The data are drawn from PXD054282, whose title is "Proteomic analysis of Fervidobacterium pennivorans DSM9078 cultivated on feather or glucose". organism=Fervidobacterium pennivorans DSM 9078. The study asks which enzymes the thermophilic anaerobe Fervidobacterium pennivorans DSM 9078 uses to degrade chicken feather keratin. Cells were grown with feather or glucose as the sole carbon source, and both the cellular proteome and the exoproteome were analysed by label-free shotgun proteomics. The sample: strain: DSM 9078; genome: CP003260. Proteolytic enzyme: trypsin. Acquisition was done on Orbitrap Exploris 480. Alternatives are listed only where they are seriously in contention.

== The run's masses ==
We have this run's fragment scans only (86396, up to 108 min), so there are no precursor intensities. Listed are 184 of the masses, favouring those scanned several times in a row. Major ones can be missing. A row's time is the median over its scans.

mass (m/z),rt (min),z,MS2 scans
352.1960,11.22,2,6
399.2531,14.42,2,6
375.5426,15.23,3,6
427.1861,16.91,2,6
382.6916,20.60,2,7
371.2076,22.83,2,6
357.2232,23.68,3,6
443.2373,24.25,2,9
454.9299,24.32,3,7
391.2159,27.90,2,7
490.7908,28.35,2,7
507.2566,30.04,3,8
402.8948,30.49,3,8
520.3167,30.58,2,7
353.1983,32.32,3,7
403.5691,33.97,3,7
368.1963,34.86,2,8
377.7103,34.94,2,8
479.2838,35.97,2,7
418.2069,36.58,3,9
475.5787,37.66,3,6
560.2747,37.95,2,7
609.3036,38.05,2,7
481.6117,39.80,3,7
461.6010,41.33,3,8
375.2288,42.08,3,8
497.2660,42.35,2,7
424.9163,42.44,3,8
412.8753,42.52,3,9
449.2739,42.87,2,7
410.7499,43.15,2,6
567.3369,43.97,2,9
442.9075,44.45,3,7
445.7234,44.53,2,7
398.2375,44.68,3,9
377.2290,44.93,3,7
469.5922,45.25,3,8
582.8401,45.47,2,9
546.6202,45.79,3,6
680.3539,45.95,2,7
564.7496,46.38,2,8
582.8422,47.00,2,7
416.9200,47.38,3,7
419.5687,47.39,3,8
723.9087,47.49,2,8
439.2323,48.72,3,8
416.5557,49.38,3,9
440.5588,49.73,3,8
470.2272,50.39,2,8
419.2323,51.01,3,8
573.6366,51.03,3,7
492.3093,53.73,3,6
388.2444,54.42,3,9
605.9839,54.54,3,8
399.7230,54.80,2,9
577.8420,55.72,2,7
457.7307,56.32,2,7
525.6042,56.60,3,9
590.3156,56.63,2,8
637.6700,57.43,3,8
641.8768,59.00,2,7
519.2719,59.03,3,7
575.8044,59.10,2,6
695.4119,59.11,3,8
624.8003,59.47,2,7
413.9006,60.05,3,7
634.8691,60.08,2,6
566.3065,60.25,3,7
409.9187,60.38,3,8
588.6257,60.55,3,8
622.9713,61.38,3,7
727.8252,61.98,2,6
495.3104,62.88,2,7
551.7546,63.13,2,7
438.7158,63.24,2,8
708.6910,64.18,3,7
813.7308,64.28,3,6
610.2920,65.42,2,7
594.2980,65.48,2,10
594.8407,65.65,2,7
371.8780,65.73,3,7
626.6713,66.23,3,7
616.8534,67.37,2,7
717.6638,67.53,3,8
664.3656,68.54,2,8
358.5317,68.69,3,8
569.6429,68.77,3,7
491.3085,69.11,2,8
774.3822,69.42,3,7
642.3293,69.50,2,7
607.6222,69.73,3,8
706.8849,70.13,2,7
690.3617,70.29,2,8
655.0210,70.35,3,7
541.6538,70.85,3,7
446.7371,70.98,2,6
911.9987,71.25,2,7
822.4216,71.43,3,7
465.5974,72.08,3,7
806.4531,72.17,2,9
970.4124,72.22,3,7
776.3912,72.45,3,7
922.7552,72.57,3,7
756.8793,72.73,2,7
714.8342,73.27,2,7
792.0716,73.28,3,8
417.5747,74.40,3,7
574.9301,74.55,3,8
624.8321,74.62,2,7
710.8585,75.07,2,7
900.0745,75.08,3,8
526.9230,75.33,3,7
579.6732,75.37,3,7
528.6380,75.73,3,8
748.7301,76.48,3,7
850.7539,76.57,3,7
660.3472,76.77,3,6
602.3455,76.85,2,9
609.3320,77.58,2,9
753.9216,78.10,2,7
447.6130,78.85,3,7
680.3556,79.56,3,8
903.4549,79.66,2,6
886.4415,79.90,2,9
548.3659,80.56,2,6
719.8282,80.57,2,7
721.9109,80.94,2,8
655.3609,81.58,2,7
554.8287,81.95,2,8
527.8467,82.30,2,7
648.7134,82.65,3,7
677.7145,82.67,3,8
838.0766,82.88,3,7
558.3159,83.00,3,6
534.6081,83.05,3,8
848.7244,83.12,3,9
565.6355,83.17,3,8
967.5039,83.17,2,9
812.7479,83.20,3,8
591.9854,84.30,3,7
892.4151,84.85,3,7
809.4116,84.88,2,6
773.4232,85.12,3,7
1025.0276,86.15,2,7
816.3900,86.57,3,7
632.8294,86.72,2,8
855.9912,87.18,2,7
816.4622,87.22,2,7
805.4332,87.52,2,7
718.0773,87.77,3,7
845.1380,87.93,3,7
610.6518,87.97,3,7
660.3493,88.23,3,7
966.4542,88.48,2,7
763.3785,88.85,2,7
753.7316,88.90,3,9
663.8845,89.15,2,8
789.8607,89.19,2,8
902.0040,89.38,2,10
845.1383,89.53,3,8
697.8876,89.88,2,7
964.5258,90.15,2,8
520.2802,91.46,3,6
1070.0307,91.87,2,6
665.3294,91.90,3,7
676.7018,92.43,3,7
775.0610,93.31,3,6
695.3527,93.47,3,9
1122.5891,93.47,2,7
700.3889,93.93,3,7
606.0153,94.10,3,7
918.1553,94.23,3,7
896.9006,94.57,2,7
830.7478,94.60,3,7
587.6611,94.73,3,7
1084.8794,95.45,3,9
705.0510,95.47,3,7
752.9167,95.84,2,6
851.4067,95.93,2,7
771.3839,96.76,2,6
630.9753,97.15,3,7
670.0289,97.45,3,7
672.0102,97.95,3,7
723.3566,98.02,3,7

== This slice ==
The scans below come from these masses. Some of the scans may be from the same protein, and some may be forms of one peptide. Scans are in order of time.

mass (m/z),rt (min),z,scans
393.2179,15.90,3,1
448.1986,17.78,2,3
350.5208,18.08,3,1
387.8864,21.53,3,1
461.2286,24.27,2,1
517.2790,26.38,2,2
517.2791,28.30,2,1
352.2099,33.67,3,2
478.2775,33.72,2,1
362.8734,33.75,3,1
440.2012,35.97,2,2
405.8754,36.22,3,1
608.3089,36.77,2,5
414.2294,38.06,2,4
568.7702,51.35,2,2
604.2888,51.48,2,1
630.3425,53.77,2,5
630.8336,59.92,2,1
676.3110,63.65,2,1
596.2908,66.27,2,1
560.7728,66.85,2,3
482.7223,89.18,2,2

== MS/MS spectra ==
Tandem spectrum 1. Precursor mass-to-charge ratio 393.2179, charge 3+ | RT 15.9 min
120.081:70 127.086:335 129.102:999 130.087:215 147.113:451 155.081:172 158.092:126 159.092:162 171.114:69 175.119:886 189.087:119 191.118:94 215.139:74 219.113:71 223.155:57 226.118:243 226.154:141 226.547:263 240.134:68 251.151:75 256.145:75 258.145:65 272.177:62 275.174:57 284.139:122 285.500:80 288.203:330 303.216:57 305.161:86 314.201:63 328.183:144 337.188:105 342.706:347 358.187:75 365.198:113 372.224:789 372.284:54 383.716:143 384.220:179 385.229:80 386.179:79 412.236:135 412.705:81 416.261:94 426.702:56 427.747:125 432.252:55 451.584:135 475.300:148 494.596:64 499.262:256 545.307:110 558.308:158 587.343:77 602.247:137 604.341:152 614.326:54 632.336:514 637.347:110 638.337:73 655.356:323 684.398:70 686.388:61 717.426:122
Candidate: KWIEM[Oxidation]AQKK
Probability correct: 40%
Identified fragments: y1-H2O 129.102, y1-NH3 130.087, y1 147.113, b2++ 158.092, imm. W 159.092, y6-CH4SO 686.388

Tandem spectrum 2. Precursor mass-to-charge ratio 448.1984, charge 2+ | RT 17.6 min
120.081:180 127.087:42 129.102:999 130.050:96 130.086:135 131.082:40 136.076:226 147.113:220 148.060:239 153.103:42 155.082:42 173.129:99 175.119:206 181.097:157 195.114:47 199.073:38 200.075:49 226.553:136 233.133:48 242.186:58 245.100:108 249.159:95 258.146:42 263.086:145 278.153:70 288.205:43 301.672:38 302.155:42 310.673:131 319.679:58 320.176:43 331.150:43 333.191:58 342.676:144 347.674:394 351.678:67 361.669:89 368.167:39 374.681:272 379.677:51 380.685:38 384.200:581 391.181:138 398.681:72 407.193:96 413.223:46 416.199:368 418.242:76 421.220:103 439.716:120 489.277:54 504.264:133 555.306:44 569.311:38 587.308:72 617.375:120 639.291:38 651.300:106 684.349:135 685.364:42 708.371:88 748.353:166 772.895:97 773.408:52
Candidate: M[Oxidation]PM[Oxidation]LKDE
Probability correct: 99%
Identified fragments: y1-H2O 130.050, y1 148.060, b2-CH4SO 181.097, y2 263.086, y6++ 374.681, y3 391.181, prec-CH4SO++ 416.199, y4 504.264, b5-CH4SO 569.311, y5 651.300, y6 748.353

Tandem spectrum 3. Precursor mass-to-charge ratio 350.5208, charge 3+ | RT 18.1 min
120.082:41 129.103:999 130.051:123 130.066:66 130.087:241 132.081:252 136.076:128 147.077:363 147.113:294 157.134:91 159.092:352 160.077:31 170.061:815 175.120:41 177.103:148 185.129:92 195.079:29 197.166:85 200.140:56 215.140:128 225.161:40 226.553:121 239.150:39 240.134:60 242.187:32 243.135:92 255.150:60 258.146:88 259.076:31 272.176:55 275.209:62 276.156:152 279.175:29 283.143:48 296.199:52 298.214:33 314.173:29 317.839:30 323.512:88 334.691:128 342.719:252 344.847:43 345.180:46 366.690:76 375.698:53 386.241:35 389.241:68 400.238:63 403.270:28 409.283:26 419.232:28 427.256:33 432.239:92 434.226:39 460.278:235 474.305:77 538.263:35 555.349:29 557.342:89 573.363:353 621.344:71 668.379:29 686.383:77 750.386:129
Candidate: WIEM[Oxidation]AQKK
Probability correct: 99%
Identified fragments: y1-H2O 129.103, y1-NH3 130.087, y1 147.113, imm. W 159.092, a2 272.176, y2 275.209, prec-NH3+++ 344.847, prec-NH3+++ iso1 345.180, y6-H2O++ 366.690, y6++ 375.698, y3-NH3 386.241, y7-CH4SO++ 400.238, y3 403.270, y7++ 432.239, y4 474.305, y5-CH4SO 557.342, y5 621.344, y6-CH4SO 686.383, y6 750.386

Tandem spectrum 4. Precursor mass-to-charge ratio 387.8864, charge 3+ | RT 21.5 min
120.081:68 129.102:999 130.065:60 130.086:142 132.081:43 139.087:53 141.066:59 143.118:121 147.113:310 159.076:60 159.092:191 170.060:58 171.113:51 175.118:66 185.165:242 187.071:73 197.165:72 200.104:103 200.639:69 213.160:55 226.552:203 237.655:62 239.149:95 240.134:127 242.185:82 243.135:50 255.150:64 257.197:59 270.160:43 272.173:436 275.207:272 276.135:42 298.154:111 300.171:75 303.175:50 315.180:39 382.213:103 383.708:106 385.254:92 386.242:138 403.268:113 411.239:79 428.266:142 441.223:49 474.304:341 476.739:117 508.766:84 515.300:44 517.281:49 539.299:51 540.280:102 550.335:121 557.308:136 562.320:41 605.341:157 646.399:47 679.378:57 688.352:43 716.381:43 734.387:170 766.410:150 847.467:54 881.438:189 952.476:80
Relative to scan 3, this peptide measures about 112.10 Da heavier. The peaks in common include scan 3's y1, y2, y3 and y4.
Candidate: KWIEMAQKK
Probability correct: 99%
Identified fragments: y1-H2O 129.102, y1-NH3 130.086, y1 147.113, imm. W 159.092, y4++ 237.655, y2-H2O 257.197, y2 275.207, b2-NH3 298.154, y5++ 303.175, b2 315.180, prec-NH3+++ 382.213, y3-H2O 385.254, y3-NH3 386.242, y3 403.268, b3-NH3 411.239, b3 428.266, y4 474.304, y8-NH3++ 508.766, y8++ 517.281, b4-H2O 539.299, b4-NH3 540.280, b4 557.308, y5 605.341, b5 688.352, y6-H2O 716.381, y6 734.387, y7 847.467
Further peaks fit a co-eluting peptide: IVADSEFQKK (3+), giving b2 213.160, y4 550.335, y5 679.378, y6 766.410, y7 881.438, y8 952.476

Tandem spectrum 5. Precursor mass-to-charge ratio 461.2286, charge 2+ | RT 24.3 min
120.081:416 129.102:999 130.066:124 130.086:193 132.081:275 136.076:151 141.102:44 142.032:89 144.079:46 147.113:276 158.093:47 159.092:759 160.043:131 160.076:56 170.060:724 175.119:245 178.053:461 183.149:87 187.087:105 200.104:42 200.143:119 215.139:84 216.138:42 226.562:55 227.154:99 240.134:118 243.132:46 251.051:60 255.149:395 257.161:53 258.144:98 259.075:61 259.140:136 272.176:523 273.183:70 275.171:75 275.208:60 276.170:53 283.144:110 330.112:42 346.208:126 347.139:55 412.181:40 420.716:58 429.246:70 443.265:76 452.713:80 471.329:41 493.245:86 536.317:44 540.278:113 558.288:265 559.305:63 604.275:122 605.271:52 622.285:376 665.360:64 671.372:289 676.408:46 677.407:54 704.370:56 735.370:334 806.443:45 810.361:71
Against scan 3, the neutral mass is about 128.10 Da lighter. The peaks in common include scan 3's y1. Moved by the same mass: scan 3's y3 to 275.171 (y2 here), y4 to 346.208 (y3 here), y5 to 493.245 (y4 here), y6 to 622.285 (y5 here).
Candidate: WIEM[Oxidation]AQK
Probability correct: 99%
Identified fragments: y1-H2O 129.102, y1-NH3 130.086, y1 147.113, imm. W 159.092, y2-H2O 257.161, y2-NH3 258.144, a2 272.176, y2 275.171, y3 346.208, internal-M[Oxidation]AQ 347.139, y4-CH4SO 429.246, prec-NH3++ 452.713, y4 493.245, y5-CH4SO 558.288, y5-H2O 604.275, y5 622.285, y6-CH4SO 671.372, y6 735.370

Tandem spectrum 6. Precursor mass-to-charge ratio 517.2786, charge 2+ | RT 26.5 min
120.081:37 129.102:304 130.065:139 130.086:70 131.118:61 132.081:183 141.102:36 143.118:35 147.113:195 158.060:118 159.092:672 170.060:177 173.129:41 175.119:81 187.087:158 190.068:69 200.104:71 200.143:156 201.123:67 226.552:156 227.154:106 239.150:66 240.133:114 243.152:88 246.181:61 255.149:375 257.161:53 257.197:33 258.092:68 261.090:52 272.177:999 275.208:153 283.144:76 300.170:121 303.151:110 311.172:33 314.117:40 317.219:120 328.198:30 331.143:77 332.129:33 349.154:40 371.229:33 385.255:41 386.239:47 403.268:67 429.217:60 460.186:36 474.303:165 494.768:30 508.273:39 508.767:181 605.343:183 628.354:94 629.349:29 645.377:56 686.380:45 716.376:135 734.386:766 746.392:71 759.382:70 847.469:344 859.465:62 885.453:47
Relative to scan 3, this peptide measures about 16.00 Da lighter. Recurring here: scan 3's y1, y2, y3 and y4. Moved by the same mass: scan 3's y5 to 605.343, y6 to 734.386.
Candidate: WIEMAQKK
Probability correct: 99%
Identified fragments: y1-H2O 129.102, y1-NH3 130.086, y1 147.113, imm. W 159.092, internal-AQ 200.104, internal-QK 257.161, y2-H2O 257.197, internal-EM 261.090, a2 272.177, y2 275.208, b2 300.170, internal-EMA-H2O 314.117, internal-AQK 328.198, internal-MAQ 331.143, internal-EMA 332.129, y3-H2O 385.255, y3-NH3 386.239, y3 403.268, b3 429.217, internal-EMAQ 460.186, y4 474.303, prec-H2O++ 508.273, prec-NH3++ 508.767, y5 605.343, y6-H2O 716.376, y6 734.386, y7 847.469

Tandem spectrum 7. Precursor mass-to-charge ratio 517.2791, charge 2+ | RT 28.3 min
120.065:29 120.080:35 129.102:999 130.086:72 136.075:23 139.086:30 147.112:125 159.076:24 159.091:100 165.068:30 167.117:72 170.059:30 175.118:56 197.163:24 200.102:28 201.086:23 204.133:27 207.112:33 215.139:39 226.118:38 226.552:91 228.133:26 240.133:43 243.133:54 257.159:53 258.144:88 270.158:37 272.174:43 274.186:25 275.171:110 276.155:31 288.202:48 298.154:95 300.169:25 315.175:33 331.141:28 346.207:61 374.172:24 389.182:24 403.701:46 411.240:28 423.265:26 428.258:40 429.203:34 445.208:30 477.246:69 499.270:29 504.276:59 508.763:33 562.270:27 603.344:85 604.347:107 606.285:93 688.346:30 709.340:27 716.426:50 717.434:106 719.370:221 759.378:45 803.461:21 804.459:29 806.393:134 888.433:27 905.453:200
Against scan 4, the neutral mass is about 128.09 Da lighter. Shared peaks include that scan's b2, b3, b5 and y1. Moved by the same mass: scan 4's y3 to 275.171 (y2 here), y4 to 346.207 (y3 here), y5 to 477.246 (y4 here), y6 to 606.285 (y5 here), y7 to 719.370 (y6 here).
Candidate: KWIEMAQK
Probability correct: 99%
Identified fragments: y1-H2O 129.102, y1-NH3 130.086, y1 147.112, imm. W 159.091, y2-H2O 257.159, y2-NH3 258.144, y2 275.171, b2-NH3 298.154, b2 315.175, internal-MAQ 331.141, y3 346.207, internal-IEM 374.172, b3-NH3 411.240, b3 428.258, internal-IEMA 445.208, y4 477.246, prec-NH3++ 508.763, y5 606.285, b5 688.346, y6 719.370, b6 759.378, y7-NH3 888.433, y7 905.453

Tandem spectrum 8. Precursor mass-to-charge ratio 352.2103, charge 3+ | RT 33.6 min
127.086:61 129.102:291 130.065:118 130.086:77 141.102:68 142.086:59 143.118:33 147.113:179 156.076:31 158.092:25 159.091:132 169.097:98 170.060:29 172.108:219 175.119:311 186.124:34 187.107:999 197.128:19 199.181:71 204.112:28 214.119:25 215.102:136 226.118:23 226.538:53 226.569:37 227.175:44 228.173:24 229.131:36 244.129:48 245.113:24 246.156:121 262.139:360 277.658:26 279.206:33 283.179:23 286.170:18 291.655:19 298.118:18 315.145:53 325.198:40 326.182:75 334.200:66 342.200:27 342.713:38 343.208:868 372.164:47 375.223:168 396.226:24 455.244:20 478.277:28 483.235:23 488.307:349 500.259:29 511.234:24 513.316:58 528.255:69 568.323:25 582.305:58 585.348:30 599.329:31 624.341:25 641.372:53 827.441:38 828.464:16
Candidate: VKWQGLPAR
Probability correct: 99%
Identified fragments: y1-NH3 158.092, imm. W 159.091, y3++ 172.108, y1 175.119, b2 228.173, y2-NH3 229.131, y2 246.156, b5-NH3++ 291.655, y3-H2O 325.198, y3-NH3 326.182, y3 343.208, internal-WQG 372.164, internal-QGLP 396.226, y8++ 478.277, internal-KWQG 500.259, y5 513.316, b5-NH3 582.305, b5 599.329, y6-NH3 624.341, y6 641.372

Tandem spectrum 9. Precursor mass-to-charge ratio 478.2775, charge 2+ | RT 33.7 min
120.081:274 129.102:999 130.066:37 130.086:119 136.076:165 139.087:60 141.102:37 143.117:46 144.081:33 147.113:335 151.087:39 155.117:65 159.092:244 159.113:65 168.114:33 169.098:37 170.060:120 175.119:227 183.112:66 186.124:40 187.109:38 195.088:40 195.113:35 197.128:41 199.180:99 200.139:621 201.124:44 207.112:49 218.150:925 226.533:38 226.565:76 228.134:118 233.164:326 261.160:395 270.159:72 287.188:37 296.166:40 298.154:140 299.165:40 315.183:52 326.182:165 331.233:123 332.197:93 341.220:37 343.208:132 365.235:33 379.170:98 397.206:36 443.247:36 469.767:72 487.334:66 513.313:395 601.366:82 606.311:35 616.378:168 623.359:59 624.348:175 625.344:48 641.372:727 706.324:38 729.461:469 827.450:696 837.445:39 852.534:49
Relative to scan 8, the neutral mass is about 99.07 Da lighter. Shared peaks include that scan's y1, y3, y5 and y6.
Candidate: KWQGLPAR
Probability correct: 99%
Identified fragments: imm. W 159.092, y1 175.119, a2 287.188, b2-NH3 298.154, b2 315.183, y3-NH3 326.182, y3 343.208, prec-NH3++ 469.767, y5 513.313, y6-NH3 624.348, y6 641.372, y7 827.450

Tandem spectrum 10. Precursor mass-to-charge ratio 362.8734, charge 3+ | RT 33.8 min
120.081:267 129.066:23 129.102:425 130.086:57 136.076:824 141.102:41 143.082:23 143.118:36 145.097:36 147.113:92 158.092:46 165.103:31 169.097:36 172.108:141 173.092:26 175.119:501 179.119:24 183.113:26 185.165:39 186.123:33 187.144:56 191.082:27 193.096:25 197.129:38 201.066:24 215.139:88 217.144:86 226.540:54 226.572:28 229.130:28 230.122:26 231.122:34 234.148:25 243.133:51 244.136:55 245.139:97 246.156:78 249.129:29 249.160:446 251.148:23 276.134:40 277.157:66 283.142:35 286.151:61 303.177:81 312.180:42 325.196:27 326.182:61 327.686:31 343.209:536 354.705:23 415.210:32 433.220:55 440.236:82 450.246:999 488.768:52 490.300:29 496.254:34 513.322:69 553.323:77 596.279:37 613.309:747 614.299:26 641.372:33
Against scan 8, this peptide measures about 31.99 Da heavier. Recurring here: scan 8's y1, y2, y3, y3++ and y6.
Candidate: VKW[Dioxidation]QGLPAR
Probability correct: 80%
Identified fragments: y1-NH3 158.092, y3++ 172.108, y1 175.119, y2-NH3 229.130, y2 246.156, y3-H2O 325.196, y3-NH3 326.182, y3 343.209, b5-H2O 613.309, b5-NH3 614.299, y6 641.372

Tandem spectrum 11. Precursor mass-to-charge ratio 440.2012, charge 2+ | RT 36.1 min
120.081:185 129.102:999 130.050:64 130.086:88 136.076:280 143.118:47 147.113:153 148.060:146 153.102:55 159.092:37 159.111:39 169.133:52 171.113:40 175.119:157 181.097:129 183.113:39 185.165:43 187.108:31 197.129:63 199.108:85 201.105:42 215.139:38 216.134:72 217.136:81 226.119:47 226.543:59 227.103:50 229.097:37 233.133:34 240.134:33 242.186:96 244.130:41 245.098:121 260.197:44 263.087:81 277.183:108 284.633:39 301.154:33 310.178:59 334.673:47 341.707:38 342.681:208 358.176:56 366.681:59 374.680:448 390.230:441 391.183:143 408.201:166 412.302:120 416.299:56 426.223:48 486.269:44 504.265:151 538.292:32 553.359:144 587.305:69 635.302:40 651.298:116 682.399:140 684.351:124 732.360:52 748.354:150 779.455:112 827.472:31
Compared with scan 2, the neutral mass is about 15.99 Da lighter. The peaks in common include scan 2's y1, y2, y3, y4, y5, y6 and y6++.
Candidate: MPM[Oxidation]LKDE
Probability correct: 90%
Alternatives: M[Oxidation]PMLKDE, probability 5%
Identified fragments, assuming the first: y1-H2O 130.050, y1 148.060, a2 201.105, b2 229.097, y2 263.087, y6-CH4SO++ 342.681, internal-PM[Oxidation]L 358.176, y6++ 374.680, y3 391.183, prec-CH4SO++ 408.201, y4 504.265, y5-CH4SO 587.305, y5 651.298, y6-CH4SO 684.351, y6 748.354

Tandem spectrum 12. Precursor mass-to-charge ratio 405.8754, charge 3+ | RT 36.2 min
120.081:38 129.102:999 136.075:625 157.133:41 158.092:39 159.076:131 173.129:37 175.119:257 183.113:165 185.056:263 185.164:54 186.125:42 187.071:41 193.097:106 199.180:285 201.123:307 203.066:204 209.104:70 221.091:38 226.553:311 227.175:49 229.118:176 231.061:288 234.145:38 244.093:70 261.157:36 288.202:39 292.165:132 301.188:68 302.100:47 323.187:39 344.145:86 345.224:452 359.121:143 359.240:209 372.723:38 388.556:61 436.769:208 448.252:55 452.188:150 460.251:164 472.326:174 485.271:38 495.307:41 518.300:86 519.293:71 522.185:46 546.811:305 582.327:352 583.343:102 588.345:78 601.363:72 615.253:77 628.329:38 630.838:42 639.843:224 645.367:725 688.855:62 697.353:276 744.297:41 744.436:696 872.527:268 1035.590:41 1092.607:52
Candidate: HADAGYEIAIR
Probability correct: 99%
Identified fragments: imm. Y 136.075, y1-NH3 158.092, y1 175.119, b2 209.104, y2 288.202, y5++ 301.188, y3 359.240, b5 452.188, y4 472.326, y5 601.363, b6 615.253, b7 744.297

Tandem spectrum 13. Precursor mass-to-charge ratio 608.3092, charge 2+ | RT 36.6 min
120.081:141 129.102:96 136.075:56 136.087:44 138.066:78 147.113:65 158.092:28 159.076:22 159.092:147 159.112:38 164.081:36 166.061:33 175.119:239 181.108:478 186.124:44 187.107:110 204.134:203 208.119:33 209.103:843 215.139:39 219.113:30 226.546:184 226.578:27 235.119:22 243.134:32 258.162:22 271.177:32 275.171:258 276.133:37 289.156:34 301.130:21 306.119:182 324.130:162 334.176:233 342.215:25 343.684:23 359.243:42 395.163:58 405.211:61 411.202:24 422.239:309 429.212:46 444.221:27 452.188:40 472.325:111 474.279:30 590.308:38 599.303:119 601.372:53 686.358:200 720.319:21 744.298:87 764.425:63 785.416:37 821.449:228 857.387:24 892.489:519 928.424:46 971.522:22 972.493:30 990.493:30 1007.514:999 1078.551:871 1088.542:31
The same neutral mass as scan 12, in a different charge state and at about the same time. Recurring here: that scan's b2, b5, b7, y1, y3, y4 and y5.
Candidate: HADAGYEIAIR
Probability correct: 99%
Identified fragments: imm. Y 136.075, y1-NH3 158.092, y1 175.119, a2 181.108, b2 209.103, internal-EI-CO 215.139, internal-EI 243.134, y2-NH3 271.177, b3-H2O 306.119, b3 324.130, y3-NH3 342.215, y3 359.243, b4 395.163, b5 452.188, y4 472.325, prec-H2O++ 599.303, y5 601.372, b7 744.298, y6 764.425, y7 821.449, b8 857.387, y8 892.489, b9 928.424, y9-NH3 990.493, y9 1007.514, y10 1078.551

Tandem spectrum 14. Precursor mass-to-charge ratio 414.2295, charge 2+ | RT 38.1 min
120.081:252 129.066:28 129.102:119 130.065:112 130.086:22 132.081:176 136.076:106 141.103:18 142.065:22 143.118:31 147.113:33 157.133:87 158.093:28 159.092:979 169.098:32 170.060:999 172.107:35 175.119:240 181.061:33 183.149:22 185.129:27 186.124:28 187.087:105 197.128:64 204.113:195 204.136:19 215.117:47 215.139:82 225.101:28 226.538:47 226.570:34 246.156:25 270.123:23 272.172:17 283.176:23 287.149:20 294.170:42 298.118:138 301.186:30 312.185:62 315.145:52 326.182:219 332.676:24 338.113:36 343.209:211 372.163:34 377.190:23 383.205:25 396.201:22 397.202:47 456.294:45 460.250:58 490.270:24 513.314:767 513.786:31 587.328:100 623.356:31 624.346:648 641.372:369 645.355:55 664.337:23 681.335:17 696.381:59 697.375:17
Compared with scan 9, the neutral mass is about 128.10 Da lighter. The peaks in common include that scan's y1, y3, y5 and y6.
Candidate: WQGLPAR
Probability correct: 99%
Identified fragments: internal-PA-CO 141.103, y1-NH3 158.093, imm. W 159.092, internal-PA 169.098, y1 175.119, y2 246.156, a2 287.149, b2-NH3 298.118, b2 315.145, y3-NH3 326.182, y3 343.209, b3 372.163, y4 456.294, y5 513.314, y6-NH3 624.346, y6 641.372

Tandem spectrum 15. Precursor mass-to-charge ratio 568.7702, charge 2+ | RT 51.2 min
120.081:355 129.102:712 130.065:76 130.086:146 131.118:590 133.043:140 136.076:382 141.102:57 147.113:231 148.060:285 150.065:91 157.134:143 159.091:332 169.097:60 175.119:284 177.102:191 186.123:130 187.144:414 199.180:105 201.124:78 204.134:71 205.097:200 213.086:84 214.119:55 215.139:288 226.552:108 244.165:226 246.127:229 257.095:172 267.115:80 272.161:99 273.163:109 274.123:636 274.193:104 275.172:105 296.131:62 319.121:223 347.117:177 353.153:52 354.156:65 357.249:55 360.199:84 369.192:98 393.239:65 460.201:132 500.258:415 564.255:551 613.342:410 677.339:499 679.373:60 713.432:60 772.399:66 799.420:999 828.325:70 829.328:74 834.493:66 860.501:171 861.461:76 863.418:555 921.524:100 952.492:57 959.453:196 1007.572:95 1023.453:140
Candidate: IC[Carbamidomethyl]WLGM[Oxidation]GQR
Probability correct: 99%
Identified fragments: imm. C(cam) 133.043, imm. W 159.091, y1 175.119, a2 246.127, b2 274.123, y3 360.199, b3 460.201, y5-CH4SO 500.258, y5 564.255, y6-CH4SO 613.342, y6 677.339, y7-CH4SO 799.420, y7 863.418, y8-CH4SO 959.453, y8 1023.453

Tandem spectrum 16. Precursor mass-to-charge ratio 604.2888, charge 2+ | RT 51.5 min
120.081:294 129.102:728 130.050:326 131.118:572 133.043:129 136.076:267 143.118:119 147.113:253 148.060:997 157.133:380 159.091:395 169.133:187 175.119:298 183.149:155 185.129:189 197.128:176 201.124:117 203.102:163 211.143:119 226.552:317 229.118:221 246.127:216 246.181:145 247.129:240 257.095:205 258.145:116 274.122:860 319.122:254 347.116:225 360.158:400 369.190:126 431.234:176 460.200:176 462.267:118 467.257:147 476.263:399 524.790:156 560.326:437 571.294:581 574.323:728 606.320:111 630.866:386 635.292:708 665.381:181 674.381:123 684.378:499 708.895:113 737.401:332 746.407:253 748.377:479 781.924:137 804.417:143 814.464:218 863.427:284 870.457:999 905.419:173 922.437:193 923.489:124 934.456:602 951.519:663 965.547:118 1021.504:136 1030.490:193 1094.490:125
Against scan 15, the neutral mass is about 71.04 Da heavier. Shared peaks include that scan's b2 and b3. Shifted by that mass: that scan's y3 to 431.234 (y4 here), y5 to 635.292 (y6 here), y6 to 748.377 (y7 here), y7 to 934.456 (y8 here), y8 to 1094.490 (y9 here).
Candidate: IC[Carbamidomethyl]WLGM[Oxidation]GQRA
Probability correct: 99%
Identified fragments: imm. C(cam) 133.043, imm. W 159.091, a2 246.127, b2 274.122, y4 431.234, b3 460.200, y6-CH4SO 571.294, y6 635.292, y7-CH4SO 684.378, y7 748.377, y8-CH4SO 870.457, y8 934.456, y9-CH4SO 1030.490, y9 1094.490

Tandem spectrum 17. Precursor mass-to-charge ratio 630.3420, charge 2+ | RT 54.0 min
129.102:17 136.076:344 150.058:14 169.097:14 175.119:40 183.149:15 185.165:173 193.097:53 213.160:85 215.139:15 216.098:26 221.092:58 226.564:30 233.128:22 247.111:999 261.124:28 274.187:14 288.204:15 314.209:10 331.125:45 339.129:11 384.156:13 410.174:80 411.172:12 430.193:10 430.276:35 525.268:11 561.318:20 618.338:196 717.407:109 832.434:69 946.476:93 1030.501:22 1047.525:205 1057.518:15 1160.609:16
Candidate: VLTNDVGMGVVR
Probability correct: 99%
Identified fragments: y1 175.119, a2 185.165, b2 213.160, y2 274.187, b3 314.209, internal-TND 331.125, internal-TNDV 430.193, y4 430.276, b5-H2O 525.268, y5 561.318, y6 618.338, y7 717.407, y8 832.434, y9 946.476, y10-NH3 1030.501, y10 1047.525, y11 1160.609

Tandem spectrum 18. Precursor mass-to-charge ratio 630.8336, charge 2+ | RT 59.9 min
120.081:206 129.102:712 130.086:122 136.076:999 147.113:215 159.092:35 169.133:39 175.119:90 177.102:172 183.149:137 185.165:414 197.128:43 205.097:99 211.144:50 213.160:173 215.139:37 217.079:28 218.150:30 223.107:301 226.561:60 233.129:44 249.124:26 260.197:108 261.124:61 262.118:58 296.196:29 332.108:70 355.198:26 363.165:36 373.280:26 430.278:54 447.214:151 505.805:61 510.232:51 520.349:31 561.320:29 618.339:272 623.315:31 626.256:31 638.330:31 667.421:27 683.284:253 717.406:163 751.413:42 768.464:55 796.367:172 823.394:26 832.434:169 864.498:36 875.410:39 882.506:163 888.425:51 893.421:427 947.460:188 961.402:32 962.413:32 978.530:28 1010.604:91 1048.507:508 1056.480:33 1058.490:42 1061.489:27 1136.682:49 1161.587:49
Relative to scan 17, this peptide measures about 0.98 Da heavier. Shared peaks include scan 17's b2, y1, y4, y5, y6, y7 and y8. Shifted by that mass: that scan's y9 to 947.460, y10 to 1048.507, y11 to 1161.587.
Candidate: VLTN[Deamidated]DVGMGVVR
Probability correct: 99%
Identified fragments: y1 175.119, a2 185.165, b2 213.160, b3-H2O 296.196, internal-TN[Deamidated]D 332.108, y4 430.278, y5 561.320, y6 618.339, y7 717.406, y8 832.434, y9 947.460, y10 1048.507, y11 1161.587

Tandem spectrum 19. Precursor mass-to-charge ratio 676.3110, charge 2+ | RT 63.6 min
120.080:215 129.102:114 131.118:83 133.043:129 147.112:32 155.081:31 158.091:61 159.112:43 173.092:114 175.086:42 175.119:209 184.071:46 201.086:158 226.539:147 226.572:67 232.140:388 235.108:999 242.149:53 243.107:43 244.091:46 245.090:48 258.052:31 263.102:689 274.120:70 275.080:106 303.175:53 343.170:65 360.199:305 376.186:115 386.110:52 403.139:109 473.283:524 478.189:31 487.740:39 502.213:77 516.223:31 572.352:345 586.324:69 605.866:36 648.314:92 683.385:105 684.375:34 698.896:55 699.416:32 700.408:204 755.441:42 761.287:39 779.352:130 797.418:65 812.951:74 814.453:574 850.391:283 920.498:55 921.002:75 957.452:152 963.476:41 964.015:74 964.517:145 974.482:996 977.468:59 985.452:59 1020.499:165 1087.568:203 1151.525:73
Candidate: AEMGLAMNEMVR
Probability correct: 90%
Identified fragments: y1-NH3 158.091, a2 173.092, y1 175.119, b2 201.086, y5 648.314, y6 779.352, y7 850.391, y8 963.476, y9 1020.499, y10 1151.525
Further peaks fit a co-eluting peptide: DFIC[Carbamidomethyl]NQVLQGR (2+), giving y2 232.140, b2 263.102, y3 360.199, b3 376.186, y4 473.283, y5 572.352, y6 700.408, y7 814.453, y8 974.482, y9 1087.568

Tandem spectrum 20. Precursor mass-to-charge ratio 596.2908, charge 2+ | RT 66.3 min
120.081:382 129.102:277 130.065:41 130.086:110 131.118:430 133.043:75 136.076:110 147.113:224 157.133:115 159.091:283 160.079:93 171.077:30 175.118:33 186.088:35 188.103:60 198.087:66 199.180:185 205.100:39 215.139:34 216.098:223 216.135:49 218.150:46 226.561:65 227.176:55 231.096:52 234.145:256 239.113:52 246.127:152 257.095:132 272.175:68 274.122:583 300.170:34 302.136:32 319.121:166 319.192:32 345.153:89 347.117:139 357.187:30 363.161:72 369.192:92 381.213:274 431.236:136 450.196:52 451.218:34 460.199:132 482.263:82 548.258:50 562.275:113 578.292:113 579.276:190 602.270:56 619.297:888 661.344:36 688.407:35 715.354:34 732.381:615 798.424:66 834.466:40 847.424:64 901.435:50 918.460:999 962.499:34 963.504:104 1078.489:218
Relative to scan 16, this peptide measures about 16.00 Da lighter. The peaks in common include that scan's b2, b3 and y4. Shifted by that mass: that scan's y6 to 619.297, y7 to 732.381, y8 to 918.460, y9 to 1078.489.
Candidate: IC[Carbamidomethyl]WLGMGQRA
Probability correct: 99%
Identified fragments: imm. C(cam) 133.043, imm. W 159.091, internal-GQ 186.088, a2 246.127, internal-WL-CO 272.175, b2 274.122, internal-WL 300.170, internal-C[Carbamidomethyl]W-CO 319.121, internal-C[Carbamidomethyl]W 347.117, y3-NH3 357.187, y4 431.236, y8-NH3++ 451.218, b3 460.199, y5 562.275, y6-NH3 602.270, y6 619.297, y7-NH3 715.354, y7 732.381, y8-NH3 901.435, y8 918.460, y9 1078.489

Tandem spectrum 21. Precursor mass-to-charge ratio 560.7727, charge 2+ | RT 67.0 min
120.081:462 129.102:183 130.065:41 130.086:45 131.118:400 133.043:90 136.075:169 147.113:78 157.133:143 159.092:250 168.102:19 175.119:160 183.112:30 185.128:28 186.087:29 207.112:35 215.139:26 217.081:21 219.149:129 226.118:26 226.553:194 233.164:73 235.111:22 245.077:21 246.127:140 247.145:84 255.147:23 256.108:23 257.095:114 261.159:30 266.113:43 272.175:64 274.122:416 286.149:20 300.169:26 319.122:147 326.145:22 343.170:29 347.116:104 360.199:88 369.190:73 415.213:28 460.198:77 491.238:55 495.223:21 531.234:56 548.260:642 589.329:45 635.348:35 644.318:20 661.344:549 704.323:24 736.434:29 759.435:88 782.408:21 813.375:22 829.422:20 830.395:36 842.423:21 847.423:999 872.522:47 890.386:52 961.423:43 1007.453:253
Compared with scan 15, the neutral mass is about 16.00 Da lighter. Shared peaks include scan 15's b2, b3, y1 and y3. Moved by the same mass: scan 15's y5 to 548.260, y6 to 661.344, y7 to 847.423, y8 to 1007.453.
Candidate: IC[Carbamidomethyl]WLGMGQR
Probability correct: 99%
Identified fragments: imm. C(cam) 133.043, imm. W 159.092, y1 175.119, internal-GQ 186.087, b2-H2O 256.108, internal-WL-CO 272.175, b2 274.122, y2-NH3 286.149, internal-WL 300.169, internal-C[Carbamidomethyl]W-CO 319.122, y3-NH3 343.170, internal-C[Carbamidomethyl]W 347.116, y3 360.199, b3 460.198, y4 491.238, y5-NH3 531.234, y5 548.260, y6-NH3 644.318, y6 661.344, y7-NH3 830.395, y7 847.423, y8 1007.453

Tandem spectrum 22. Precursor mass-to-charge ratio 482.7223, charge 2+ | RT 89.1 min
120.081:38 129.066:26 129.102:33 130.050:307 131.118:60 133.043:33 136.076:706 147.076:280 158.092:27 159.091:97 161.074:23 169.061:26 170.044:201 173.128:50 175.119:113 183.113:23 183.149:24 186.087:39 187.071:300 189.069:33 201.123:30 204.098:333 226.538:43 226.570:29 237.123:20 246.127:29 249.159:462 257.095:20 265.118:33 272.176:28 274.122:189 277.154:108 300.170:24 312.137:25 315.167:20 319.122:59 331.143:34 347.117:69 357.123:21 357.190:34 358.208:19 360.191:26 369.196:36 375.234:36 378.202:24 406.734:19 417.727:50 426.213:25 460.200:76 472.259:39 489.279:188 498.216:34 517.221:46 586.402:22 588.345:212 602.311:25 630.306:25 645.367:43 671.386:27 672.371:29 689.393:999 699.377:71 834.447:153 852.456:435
Relative to scan 21, this peptide measures about 156.10 Da lighter. Shared peaks include scan 21's b2 and b3. Shifted by that mass: scan 21's y3 to 204.098 (y2 here).
Candidate: IC[Carbamidomethyl]WLGMGQ
Probability correct: 98%
Identified fragments: y1-H2O 129.066, y1-NH3 130.050, imm. C(cam) 133.043, y1 147.076, imm. W 159.091, y2-H2O 186.087, y2-NH3 187.071, y2 204.098, a2 246.127, b2 274.122, internal-WLG 357.190, b3 460.200, internal-C[Carbamidomethyl]WLG 517.221, a5 602.311, b5 630.306

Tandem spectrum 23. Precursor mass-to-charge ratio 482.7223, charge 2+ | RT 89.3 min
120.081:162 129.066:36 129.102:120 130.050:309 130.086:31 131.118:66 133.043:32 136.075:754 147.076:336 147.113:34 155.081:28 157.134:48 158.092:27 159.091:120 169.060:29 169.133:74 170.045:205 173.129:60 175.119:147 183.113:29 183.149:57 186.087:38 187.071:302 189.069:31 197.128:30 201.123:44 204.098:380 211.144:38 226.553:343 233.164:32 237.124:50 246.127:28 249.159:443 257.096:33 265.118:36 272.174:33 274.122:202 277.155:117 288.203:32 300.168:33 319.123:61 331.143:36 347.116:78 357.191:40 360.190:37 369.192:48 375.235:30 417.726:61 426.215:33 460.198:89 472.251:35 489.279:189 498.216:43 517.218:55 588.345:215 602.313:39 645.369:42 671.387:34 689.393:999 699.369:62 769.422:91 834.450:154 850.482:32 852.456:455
The same precursor as scan 22 and at about the same time. The peaks in common include that scan's b2, b3, y1 and y2.
Candidate: IC[Carbamidomethyl]WLGMGQ
Probability correct: 90%
Identified fragments: y1-H2O 129.066, y1-NH3 130.050, imm. C(cam) 133.043, y1 147.076, imm. W 159.091, y2-H2O 186.087, y2-NH3 187.071, y2 204.098, a2 246.127, b2 274.122, internal-WLG 357.191, b3 460.198

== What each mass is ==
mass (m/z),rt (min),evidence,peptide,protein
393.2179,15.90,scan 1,KWIEM[Oxidation]AQKK (only a guess),"hutU, if the peptide is right"
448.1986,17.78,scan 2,M[Oxidation]PM[Oxidation]LKDE,hutU
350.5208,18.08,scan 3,WIEM[Oxidation]AQKK,hutU
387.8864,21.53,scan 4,KWIEMAQKK,hutU
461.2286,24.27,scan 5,WIEM[Oxidation]AQK,hutU
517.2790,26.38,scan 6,WIEMAQKK,hutU
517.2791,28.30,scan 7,KWIEMAQK,hutU
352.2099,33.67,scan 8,VKWQGLPAR,hutU
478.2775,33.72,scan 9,KWQGLPAR,hutU
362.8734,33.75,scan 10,VKW[Dioxidation]QGLPAR (uncertain),"hutU, if the peptide is right"
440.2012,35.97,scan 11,MPM[Oxidation]LKDE (site uncertain),hutU
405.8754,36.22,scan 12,HADAGYEIAIR,hutU
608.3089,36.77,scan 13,HADAGYEIAIR,hutU
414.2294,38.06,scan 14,WQGLPAR,hutU
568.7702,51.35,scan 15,IC[Carbamidomethyl]WLGM[Oxidation]GQR,hutU
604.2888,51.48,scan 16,IC[Carbamidomethyl]WLGM[Oxidation]GQRA,hutU
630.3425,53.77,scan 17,VLTNDVGMGVVR,hutU
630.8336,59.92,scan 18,VLTN[Deamidated]DVGMGVVR,hutU
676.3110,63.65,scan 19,AEMGLAMNEMVR,hutU
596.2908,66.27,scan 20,IC[Carbamidomethyl]WLGMGQRA,hutU
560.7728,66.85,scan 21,IC[Carbamidomethyl]WLGMGQR,hutU
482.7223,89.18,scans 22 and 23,IC[Carbamidomethyl]WLGMGQ,hutU

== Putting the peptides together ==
- Scans 2, 3, 4, 5, 6, 7, 8, 9, 11, 12, 13, 14, 15, 16, 17, 18, 19, 20, 21, 22 and 23: 14 peptides of Urocanate hydratase (hutU, H9UEG2). These scans cover residues 385-423, 514-536 and 545-551 of its 551 residues. Scans 1 and 10 may belong here too.